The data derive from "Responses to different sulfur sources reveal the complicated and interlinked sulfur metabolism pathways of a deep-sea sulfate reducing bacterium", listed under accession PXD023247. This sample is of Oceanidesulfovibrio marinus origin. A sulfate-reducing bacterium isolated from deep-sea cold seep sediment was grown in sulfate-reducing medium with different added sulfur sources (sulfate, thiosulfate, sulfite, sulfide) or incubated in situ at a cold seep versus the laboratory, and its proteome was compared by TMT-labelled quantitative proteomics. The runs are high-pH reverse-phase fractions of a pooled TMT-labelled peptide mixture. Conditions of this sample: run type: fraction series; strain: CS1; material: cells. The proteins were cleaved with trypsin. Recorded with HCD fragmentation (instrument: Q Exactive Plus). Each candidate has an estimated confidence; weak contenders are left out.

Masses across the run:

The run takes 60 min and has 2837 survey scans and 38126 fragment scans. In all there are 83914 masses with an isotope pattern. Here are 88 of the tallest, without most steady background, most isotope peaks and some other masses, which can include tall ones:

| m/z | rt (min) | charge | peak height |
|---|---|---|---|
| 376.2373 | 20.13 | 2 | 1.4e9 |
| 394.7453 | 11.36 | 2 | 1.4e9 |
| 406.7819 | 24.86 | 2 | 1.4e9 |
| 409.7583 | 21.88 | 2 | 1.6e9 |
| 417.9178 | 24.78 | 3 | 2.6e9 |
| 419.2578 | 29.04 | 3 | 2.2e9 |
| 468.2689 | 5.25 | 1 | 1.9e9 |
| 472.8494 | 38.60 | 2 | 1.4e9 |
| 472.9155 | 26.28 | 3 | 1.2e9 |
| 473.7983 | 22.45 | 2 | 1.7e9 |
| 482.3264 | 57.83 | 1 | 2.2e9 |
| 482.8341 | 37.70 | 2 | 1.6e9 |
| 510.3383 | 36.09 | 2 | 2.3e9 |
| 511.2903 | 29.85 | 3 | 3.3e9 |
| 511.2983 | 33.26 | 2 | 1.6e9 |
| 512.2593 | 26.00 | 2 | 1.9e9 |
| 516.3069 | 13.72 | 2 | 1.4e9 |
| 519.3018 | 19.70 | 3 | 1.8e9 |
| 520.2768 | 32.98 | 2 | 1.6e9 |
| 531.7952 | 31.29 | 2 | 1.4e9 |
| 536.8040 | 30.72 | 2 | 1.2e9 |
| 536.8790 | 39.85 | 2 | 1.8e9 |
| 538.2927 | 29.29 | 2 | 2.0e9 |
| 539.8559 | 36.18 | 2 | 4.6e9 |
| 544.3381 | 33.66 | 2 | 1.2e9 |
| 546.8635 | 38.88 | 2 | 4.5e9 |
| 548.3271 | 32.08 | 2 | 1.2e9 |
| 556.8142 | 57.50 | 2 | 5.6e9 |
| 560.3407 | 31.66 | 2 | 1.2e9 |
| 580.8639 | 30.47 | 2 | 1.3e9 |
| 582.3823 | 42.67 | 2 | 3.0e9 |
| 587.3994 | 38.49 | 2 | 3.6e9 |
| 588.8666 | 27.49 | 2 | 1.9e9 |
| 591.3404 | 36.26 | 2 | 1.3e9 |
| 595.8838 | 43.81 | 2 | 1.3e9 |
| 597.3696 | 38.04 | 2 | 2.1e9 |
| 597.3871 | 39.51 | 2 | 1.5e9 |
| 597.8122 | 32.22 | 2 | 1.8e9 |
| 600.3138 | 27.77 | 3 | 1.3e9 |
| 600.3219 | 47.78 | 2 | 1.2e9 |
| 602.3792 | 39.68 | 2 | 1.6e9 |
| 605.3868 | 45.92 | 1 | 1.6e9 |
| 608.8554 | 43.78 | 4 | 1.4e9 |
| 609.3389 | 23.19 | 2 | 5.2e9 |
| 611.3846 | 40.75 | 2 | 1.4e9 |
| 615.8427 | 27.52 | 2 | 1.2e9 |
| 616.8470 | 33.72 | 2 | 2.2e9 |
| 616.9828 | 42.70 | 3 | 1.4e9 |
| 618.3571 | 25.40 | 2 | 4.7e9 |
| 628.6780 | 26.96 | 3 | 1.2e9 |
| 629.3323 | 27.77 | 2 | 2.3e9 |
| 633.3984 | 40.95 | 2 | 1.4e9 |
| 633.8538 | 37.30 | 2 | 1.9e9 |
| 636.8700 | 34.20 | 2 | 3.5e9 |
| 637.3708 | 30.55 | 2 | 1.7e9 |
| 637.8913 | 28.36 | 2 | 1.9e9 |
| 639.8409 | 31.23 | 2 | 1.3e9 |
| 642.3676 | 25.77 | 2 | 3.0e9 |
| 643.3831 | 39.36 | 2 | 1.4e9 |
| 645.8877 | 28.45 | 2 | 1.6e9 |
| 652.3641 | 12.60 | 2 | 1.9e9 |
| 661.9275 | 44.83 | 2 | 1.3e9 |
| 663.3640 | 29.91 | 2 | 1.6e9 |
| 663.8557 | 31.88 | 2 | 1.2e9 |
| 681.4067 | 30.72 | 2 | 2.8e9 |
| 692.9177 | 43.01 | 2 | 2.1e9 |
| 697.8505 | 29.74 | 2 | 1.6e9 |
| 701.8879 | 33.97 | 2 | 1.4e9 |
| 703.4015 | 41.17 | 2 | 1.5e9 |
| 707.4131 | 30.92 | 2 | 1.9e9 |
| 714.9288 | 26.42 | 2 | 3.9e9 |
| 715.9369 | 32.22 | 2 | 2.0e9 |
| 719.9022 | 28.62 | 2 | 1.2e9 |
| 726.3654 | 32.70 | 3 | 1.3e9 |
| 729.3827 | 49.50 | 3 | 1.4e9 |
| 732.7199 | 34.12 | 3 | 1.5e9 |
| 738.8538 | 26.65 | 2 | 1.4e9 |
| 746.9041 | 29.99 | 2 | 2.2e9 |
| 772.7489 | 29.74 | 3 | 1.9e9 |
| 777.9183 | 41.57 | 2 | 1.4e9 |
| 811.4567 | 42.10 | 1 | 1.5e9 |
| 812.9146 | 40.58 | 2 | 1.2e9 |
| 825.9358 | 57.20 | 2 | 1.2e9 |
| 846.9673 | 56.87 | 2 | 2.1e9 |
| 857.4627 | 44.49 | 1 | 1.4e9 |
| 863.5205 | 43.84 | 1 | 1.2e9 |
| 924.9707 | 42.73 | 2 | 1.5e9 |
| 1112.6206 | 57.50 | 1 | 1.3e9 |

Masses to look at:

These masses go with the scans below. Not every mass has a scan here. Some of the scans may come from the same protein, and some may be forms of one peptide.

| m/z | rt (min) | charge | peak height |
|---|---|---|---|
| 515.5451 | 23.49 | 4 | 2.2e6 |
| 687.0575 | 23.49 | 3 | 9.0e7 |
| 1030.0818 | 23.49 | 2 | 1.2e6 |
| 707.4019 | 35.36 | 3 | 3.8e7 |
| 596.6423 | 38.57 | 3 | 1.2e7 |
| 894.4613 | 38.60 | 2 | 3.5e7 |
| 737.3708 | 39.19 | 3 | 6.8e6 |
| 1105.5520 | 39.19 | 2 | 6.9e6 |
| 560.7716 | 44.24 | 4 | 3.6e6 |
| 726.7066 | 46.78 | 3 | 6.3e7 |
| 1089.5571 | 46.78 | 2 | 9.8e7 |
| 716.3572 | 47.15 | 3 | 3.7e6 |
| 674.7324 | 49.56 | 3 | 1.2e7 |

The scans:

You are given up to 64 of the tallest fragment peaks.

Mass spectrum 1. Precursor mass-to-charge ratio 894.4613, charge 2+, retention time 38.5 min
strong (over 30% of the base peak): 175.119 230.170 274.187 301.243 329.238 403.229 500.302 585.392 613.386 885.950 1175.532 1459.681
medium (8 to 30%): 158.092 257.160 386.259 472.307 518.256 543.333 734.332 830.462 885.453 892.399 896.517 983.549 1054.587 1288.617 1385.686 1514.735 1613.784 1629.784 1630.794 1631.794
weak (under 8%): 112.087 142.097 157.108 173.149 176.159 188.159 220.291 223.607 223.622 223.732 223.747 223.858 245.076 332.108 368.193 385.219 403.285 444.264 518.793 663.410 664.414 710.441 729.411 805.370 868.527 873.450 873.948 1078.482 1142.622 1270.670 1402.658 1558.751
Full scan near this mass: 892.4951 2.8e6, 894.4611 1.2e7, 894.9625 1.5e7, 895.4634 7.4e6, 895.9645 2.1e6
Fragment matches: 175.12 y1, 274.19 y2, 403.23 y3, 518.26 y4, 734.33 y6, 805.37 y7, 892.40 y8, 1078.48 y9, 1175.53 y10, 1288.62 y11, 1402.66 y12, 1459.68 y13, 329.24 b1, 386.26 b2, 500.30 b3, 613.39 b4, 710.44 b5, 896.52 b6, 983.55 b7, 1054.59 b8, 1270.67 b10, 1385.69 b11, 1514.74 b12, 157.11 y1-H2O, 158.09 y1-NH3, 257.16 y2-NH3, 385.22 y3-H2O, 301.24 a1, 472.31 a3, 585.39 a4, 868.53 a6, 885.45 precursor-H2O++, 885.95 precursor-NH3++, 245.08 internal ED, 332.11 internal SED, 112.09 imm. R-NH3, 230.17 tag ion
Putative peptide: (tmt)-VGNLPWSASEDEVR
Certainty: firm, 99%
Source protein: RNA-binding protein (DQK91_13565, A0A6P1ZFQ6)

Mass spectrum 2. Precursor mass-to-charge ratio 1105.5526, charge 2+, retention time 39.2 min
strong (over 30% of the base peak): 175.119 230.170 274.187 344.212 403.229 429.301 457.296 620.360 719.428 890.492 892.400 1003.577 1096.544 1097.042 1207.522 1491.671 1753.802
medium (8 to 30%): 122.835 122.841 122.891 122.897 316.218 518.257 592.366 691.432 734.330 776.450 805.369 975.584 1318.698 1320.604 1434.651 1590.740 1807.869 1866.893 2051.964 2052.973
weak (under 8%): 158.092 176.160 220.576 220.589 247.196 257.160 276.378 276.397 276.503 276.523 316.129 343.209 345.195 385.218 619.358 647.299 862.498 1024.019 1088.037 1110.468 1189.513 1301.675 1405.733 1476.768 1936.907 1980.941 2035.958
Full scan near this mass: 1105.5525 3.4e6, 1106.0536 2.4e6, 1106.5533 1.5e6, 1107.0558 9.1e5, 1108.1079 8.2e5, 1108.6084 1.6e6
Compared with scan 1, the neutral mass is about 422.18 Da heavier. The peaks in common include that scan's y1, y2, y3, y4, y6, y7 and y8. Moved by the same mass: scan 1's b6 to 1318.70 (b9 here), b7 to 1405.73 (b10 here), b8 to 1476.77 (b11 here), b11 to 1807.87 (b14 here), b12 to 1936.91 (b15 here).
Fragment matches: 175.12 y1, 274.19 y2, 403.23 y3, 518.26 y4, 647.30 y5, 734.33 y6, 805.37 y7, 892.40 y8, 1110.47 y9, 1207.52 y10, 1320.60 y11, 1434.65 y12, 1491.67 y13, 1590.74 y14, 1753.80 y15, 1866.89 y16, 344.21 b1, 457.30 b2, 620.36 b3, 719.43 b4, 776.45 b5, 890.49 b6, 1003.58 b7, 1318.70 b9, 1405.73 b10, 1476.77 b11, 1807.87 b14, 1936.91 b15, 158.09 y1-NH3, 257.16 y2-NH3, 385.22 y3-H2O, 1189.51 y10-H2O, 1301.68 b9-NH3, 316.22 a1, 429.30 a2, 592.37 a3, 691.43 a4, 862.50 a6, 975.58 a7, 1096.54 precursor-H2O++, 1097.04 precursor-NH3++, 316.13 internal PW(diox), 230.17 tag ion
Putative peptide: (tmt)-NIYVGNLPW(diox)SASEDEVR
Certainty: good, 90%
Source protein: RNA-binding protein (DQK91_13565, A0A6P1ZFQ6)

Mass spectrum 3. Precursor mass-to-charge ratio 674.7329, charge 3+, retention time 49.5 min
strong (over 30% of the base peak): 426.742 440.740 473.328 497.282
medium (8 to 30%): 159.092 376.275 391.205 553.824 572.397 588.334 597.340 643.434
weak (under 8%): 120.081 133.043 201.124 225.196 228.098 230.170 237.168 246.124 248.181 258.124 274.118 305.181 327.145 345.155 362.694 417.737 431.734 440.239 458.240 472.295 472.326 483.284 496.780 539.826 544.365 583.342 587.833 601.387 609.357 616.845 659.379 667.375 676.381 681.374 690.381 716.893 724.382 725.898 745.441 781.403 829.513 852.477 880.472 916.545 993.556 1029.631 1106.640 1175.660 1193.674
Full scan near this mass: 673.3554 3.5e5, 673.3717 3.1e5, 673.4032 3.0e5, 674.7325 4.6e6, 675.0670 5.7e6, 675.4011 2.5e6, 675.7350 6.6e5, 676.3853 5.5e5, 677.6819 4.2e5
Fragment matches: 376.28 y1, 473.33 y2, 237.17 y2++, 572.40 y3, 643.43 y4, 829.51 y5, 916.55 y6, 1029.63 y7, 472.30 b2, 609.36 b3, 305.18 b3++, 724.38 b4, 362.69 b4++, 781.40 b5, 391.21 b5++, 880.47 b6, 440.74 b6++, 993.56 b7, 497.28 b7++, 1106.64 b8, 553.82 b8++, 1193.67 b9, 597.34 b9++, 690.38 b10++, 725.90 b11++, 431.73 b6-H2O++, 1175.66 b9-H2O, 588.33 b9-H2O++, 681.37 b10-H2O++, 716.89 b11-H2O++, 852.48 a6, 201.12 internal LS, 246.12 internal SW-CO, 258.12 internal WA, 274.12 internal SW, 327.15 internal SWA-H2O, 345.16 internal SWA, 458.24 internal LSWA, 159.09 imm. W, 230.17 tag ion
Putative peptide: (tmt)-LEHDGVLLSWAVPK(tmt)
Certainty: firm, 99%
Source protein: DNA ligase (DQK91_21210, A0A6P1ZC69)

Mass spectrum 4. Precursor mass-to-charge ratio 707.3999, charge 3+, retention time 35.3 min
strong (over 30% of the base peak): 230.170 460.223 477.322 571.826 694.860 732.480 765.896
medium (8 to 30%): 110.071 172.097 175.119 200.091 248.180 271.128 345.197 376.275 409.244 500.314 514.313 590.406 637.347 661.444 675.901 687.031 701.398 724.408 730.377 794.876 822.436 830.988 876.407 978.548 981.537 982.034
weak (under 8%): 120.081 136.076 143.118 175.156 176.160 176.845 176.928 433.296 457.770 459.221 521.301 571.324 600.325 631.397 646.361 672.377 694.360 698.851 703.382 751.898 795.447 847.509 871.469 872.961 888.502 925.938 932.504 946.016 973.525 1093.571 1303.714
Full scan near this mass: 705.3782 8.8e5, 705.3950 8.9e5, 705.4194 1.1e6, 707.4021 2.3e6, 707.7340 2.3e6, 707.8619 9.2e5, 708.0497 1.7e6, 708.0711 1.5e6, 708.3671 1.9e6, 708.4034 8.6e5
Fragment matches: 376.28 y1, 477.32 y2, 590.41 y3, 661.44 y4, 732.48 y5, 847.51 y6, 978.55 y7, 1093.57 y8, 1303.71 y10, 830.99 y11++, 888.50 y12++, 345.20 b1, 460.22 b2, 409.24 b3++, 457.77 b4++, 514.31 b5++, 571.83 b6++, 637.35 b7++, 694.86 b8++, 730.38 b9++, 765.90 b10++, 822.44 b11++, 872.96 b12++, 701.40 precursor-H2O+++, 230.17 tag ion
Putative peptide: (tmt)-DDK(tmt)PIDMDAAITK(tmt)
Certainty: firm, 99%
Source protein: DNA ligase (DQK91_21210, A0A6P1ZC69)

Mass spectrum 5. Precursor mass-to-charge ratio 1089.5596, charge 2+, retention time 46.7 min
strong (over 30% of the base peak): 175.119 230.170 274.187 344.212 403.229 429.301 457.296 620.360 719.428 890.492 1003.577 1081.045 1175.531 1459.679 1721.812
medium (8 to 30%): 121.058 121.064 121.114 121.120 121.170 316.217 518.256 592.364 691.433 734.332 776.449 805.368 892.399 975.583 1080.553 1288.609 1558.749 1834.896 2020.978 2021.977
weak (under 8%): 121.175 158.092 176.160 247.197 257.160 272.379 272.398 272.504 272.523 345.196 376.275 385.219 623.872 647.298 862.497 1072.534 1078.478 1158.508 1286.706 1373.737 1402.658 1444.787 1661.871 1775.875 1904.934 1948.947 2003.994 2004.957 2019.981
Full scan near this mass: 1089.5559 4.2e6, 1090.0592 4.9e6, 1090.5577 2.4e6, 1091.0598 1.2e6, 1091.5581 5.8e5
Relative to scan 2, the neutral mass is about 31.99 Da lighter. The peaks in common include scan 2's y1, y2, y3, y4, y5, y6, y7 and y8. Shifted by that mass: scan 2's b9 to 1286.71, b10 to 1373.74, b11 to 1444.79, b14 to 1775.88, b15 to 1904.93.
Fragment matches: 175.12 y1, 274.19 y2, 403.23 y3, 518.26 y4, 647.30 y5, 734.33 y6, 805.37 y7, 892.40 y8, 1078.48 y9, 1175.53 y10, 1288.61 y11, 1402.66 y12, 1459.68 y13, 1558.75 y14, 1721.81 y15, 1834.90 y16, 344.21 b1, 457.30 b2, 620.36 b3, 719.43 b4, 776.45 b5, 890.49 b6, 1003.58 b7, 1286.71 b9, 1373.74 b10, 1444.79 b11, 1775.88 b14, 1904.93 b15, 2003.99 b16, 158.09 y1-NH3, 257.16 y2-NH3, 385.22 y3-H2O, 1158.51 y10-NH3, 316.22 a1, 429.30 a2, 592.36 a3, 691.43 a4, 862.50 a6, 975.58 a7, 1080.55 precursor-H2O++, 1081.05 precursor-NH3++, 230.17 tag ion
Putative peptide: (tmt)-NIYVGNLPWSASEDEVR
Certainty: firm, 99%
Source protein: RNA-binding protein (DQK91_13565, A0A6P1ZFQ6)

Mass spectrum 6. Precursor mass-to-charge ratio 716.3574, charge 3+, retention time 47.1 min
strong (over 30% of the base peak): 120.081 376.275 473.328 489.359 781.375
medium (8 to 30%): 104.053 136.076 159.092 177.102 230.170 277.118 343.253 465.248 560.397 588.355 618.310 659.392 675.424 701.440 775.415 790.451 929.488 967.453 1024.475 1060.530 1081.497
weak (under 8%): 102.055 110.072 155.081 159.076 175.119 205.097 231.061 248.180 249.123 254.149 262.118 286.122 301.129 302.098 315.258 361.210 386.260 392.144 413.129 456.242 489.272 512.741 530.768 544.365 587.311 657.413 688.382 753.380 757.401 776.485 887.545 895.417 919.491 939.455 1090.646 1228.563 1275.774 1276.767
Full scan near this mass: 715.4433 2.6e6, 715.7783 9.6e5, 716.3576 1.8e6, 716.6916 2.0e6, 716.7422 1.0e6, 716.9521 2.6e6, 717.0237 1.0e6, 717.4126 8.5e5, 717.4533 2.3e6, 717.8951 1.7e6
Fragment matches: no ion series assigned
Putative peptide: unassigned

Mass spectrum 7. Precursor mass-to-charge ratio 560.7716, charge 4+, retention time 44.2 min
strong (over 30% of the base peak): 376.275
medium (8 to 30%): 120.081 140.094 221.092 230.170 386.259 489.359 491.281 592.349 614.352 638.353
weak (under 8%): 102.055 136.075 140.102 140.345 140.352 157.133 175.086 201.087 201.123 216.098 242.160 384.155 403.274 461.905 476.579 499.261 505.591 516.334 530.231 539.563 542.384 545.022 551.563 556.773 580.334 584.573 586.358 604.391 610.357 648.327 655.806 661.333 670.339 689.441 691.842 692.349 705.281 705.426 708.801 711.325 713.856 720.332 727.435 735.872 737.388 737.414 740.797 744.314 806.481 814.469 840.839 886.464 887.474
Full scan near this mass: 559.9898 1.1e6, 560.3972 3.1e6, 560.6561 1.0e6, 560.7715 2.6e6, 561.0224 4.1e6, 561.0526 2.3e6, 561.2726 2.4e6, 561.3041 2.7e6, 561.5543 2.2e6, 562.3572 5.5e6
Fragment matches: 376.28 y1, 489.36 y2, 689.44 y4, 556.77 y9++, 491.28 b3, 638.35 b4, 737.41 b5, 542.38 y3-H2O, 610.36 a4, 201.09 internal AE, 102.06 imm. E, 120.08 imm. F, 230.17 tag ion
Putative peptide: (tmt)-GFGFVEM(ox)DDAGAAEAIK(tmt) and a calcium ion in place of two protons (+37.947 Da), position not fixed by the fragments
Certainty: tentative, 40%
Could also be: another sequence or form (tentative, 60%)
Source protein: RNA-binding protein (DQK91_13565, A0A6P1ZFQ6), if the peptide is right

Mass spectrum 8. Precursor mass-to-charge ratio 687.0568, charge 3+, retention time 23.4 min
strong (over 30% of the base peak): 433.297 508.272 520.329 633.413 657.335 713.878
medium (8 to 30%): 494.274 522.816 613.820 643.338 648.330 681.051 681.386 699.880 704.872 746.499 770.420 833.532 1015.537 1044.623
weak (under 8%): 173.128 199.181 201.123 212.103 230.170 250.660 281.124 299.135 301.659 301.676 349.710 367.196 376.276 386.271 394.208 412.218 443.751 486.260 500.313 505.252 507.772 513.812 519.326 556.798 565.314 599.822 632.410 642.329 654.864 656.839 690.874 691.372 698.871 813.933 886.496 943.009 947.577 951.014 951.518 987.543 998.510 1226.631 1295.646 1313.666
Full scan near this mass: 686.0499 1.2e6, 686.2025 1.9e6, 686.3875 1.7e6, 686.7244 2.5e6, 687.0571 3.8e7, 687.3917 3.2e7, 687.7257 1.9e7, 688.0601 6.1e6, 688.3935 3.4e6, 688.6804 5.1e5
Fragment matches: 376.28 y1, 433.30 y2, 520.33 y3, 633.41 y4, 746.50 y5, 833.53 y6, 947.58 y7, 1044.62 y8, 522.82 y8++, 386.27 b1, 500.31 b2, 250.66 b2++, 349.71 b4++, 886.50 b6, 443.75 b6++, 1015.54 b7, 508.27 b7++, 556.80 b8++, 1226.63 b9, 613.82 b9++, 1313.67 b10, 657.34 b10++, 713.88 b11++, 770.42 b12++, 813.93 b13++, 513.81 y8-H2O++, 998.51 b7-NH3, 1295.65 b10-H2O, 648.33 b10-H2O++, 704.87 b11-H2O++, 987.54 a7, 681.05 precursor-H2O+++, 173.13 internal SI-CO, 201.12 internal SI, 212.10 internal NP, 281.12 internal PNS-H2O, 299.14 internal PNS, 412.22 internal PNSI, 230.17 tag ion
Putative peptide: (tmt)-RNPTSTEPNSIISGK(tmt)
Certainty: firm, 99%
Source protein: DNA ligase (DQK91_21210, A0A6P1ZC69)

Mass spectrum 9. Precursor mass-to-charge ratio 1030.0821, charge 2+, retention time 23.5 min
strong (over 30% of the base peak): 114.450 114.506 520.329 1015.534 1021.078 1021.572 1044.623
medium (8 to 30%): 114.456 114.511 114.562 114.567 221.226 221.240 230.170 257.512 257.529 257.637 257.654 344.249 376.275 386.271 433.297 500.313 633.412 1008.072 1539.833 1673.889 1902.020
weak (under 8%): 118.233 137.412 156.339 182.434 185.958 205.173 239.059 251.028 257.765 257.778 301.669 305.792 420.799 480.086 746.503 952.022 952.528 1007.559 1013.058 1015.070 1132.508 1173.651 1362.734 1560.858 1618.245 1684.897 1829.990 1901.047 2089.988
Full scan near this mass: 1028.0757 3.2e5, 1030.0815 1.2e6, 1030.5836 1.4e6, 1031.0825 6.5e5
Same neutral mass as scan 8, in a different charge state and at about the same time. Shared peaks include scan 8's b2, b7, y1, y2, y3, y4, y5 and y8.
Fragment matches: 376.28 y1, 433.30 y2, 520.33 y3, 633.41 y4, 746.50 y5, 1044.62 y8, 1673.89 y14, 386.27 b1, 500.31 b2, 1015.53 b7, 1539.83 b12, 1021.08 precursor-H2O++, 1021.57 precursor-NH3++, 230.17 tag ion
Putative peptide: (tmt)-RNPTSTEPNSIISGK(tmt)
Certainty: firm, 99%
Source protein: DNA ligase (DQK91_21210, A0A6P1ZC69)

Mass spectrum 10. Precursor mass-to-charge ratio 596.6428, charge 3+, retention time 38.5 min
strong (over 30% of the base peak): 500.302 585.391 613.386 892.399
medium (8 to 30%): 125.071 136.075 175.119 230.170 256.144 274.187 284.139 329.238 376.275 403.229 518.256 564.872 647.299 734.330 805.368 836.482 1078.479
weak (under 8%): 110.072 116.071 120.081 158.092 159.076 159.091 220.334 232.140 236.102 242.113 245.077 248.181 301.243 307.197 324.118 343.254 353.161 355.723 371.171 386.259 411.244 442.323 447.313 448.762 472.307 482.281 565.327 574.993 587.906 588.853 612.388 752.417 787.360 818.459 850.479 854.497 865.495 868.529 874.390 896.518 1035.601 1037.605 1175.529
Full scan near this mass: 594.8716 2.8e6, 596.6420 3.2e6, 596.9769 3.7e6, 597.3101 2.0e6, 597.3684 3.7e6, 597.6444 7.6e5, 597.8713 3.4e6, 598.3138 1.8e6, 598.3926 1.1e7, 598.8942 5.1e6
Same neutral mass as scan 1, at another charge and at about the same time. The peaks in common include scan 1's y2, y3, y4, y6, y7, y8, y9 and y10.
Fragment matches: 175.12 y1, 274.19 y2, 403.23 y3, 518.26 y4, 647.30 y5, 734.33 y6, 805.37 y7, 892.40 y8, 1078.48 y9, 1175.53 y10, 329.24 b1, 386.26 b2, 500.30 b3, 613.39 b4, 896.52 b6, 158.09 y1-NH3, 787.36 y7-H2O, 874.39 y8-H2O, 301.24 a1, 472.31 a3, 585.39 a4, 868.53 a6, 159.08 internal SA, 245.08 internal ED, 256.14 internal PW-CO, 284.14 internal PW, 353.16 internal PWS-H2O, 371.17 internal PWS, 159.09 imm. W, 230.17 tag ion
Putative peptide: (tmt)-VGNLPWSASEDEVR
Certainty: firm, 99%
Source protein: RNA-binding protein (DQK91_13565, A0A6P1ZFQ6)

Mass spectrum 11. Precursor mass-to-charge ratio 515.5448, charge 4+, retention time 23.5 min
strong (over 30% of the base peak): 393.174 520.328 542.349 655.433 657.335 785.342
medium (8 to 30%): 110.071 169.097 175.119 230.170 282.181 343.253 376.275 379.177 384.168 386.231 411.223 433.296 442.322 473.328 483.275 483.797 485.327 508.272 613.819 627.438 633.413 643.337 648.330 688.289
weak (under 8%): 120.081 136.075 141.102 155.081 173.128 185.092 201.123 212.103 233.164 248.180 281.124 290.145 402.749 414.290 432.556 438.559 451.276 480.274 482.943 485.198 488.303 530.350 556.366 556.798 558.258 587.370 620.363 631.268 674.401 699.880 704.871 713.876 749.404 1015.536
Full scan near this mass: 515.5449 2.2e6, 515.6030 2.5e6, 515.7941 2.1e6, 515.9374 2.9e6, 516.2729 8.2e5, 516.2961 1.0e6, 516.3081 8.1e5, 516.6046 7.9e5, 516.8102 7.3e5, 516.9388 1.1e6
Same neutral mass as scan 9, at another charge and at about the same time. Recurring here: scan 9's b7, y1, y2, y3 and y4.
Fragment matches: 376.28 y1, 433.30 y2, 520.33 y3, 633.41 y4, 1015.54 b7, 508.27 b7++, 556.80 b8++, 613.82 b9++, 657.34 b10++, 713.88 b11++, 648.33 b10-H2O++, 704.87 b11-H2O++, 230.17 tag ion
Putative peptide: (tmt)-RNPTSTEPNSIISGK(tmt)
Certainty: firm, 99%
Source protein: DNA ligase (DQK91_21210, A0A6P1ZC69)

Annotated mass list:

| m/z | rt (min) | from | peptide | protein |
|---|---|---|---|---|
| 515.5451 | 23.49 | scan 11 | (tmt)-RNPTSTEPNSIISGK(tmt) | DNA ligase (A0A6P1ZC69) |
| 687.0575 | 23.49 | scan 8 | (tmt)-RNPTSTEPNSIISGK(tmt) | DNA ligase (A0A6P1ZC69) |
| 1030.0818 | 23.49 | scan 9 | (tmt)-RNPTSTEPNSIISGK(tmt) | DNA ligase (A0A6P1ZC69) |
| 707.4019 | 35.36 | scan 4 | (tmt)-DDK(tmt)PIDMDAAITK(tmt) | DNA ligase (A0A6P1ZC69) |
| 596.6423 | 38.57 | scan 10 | (tmt)-VGNLPWSASEDEVR | RNA-binding protein (A0A6P1ZFQ6) |
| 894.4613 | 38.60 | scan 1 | (tmt)-VGNLPWSASEDEVR | RNA-binding protein (A0A6P1ZFQ6) |
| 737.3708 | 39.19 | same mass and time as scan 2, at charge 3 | (tmt)-NIYVGNLPW(diox)SASEDEVR | RNA-binding protein (A0A6P1ZFQ6) |
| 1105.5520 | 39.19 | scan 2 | (tmt)-NIYVGNLPW(diox)SASEDEVR | RNA-binding protein (A0A6P1ZFQ6) |
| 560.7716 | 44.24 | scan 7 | (tmt)-GFGFVEM(ox)DDAGAAEAIK(tmt), carrying a calcium ion in place of two protons (+37.947 Da) at an undetermined site (only a guess) | RNA-binding protein (A0A6P1ZFQ6), if the peptide is right |
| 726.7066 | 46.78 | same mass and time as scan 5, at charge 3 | (tmt)-NIYVGNLPWSASEDEVR | RNA-binding protein (A0A6P1ZFQ6) |
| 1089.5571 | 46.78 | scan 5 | (tmt)-NIYVGNLPWSASEDEVR | RNA-binding protein (A0A6P1ZFQ6) |
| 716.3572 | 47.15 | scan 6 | not assigned | - |
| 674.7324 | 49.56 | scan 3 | (tmt)-LEHDGVLLSWAVPK(tmt) | DNA ligase (A0A6P1ZC69) |

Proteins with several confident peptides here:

- Scans 1, 2, 5 and 10: 2 peptides of RNA-binding protein (DQK91_13565, A0A6P1ZFQ6). These scans cover residues 4-20 of its 87 residues. Scan 7 may belong here too.
- Scans 3, 4, 8, 9 and 11: 3 peptides of DNA ligase (DQK91_21210, A0A6P1ZC69). These scans cover residues 50-63, 117-129 and 173-187 of its 202 residues.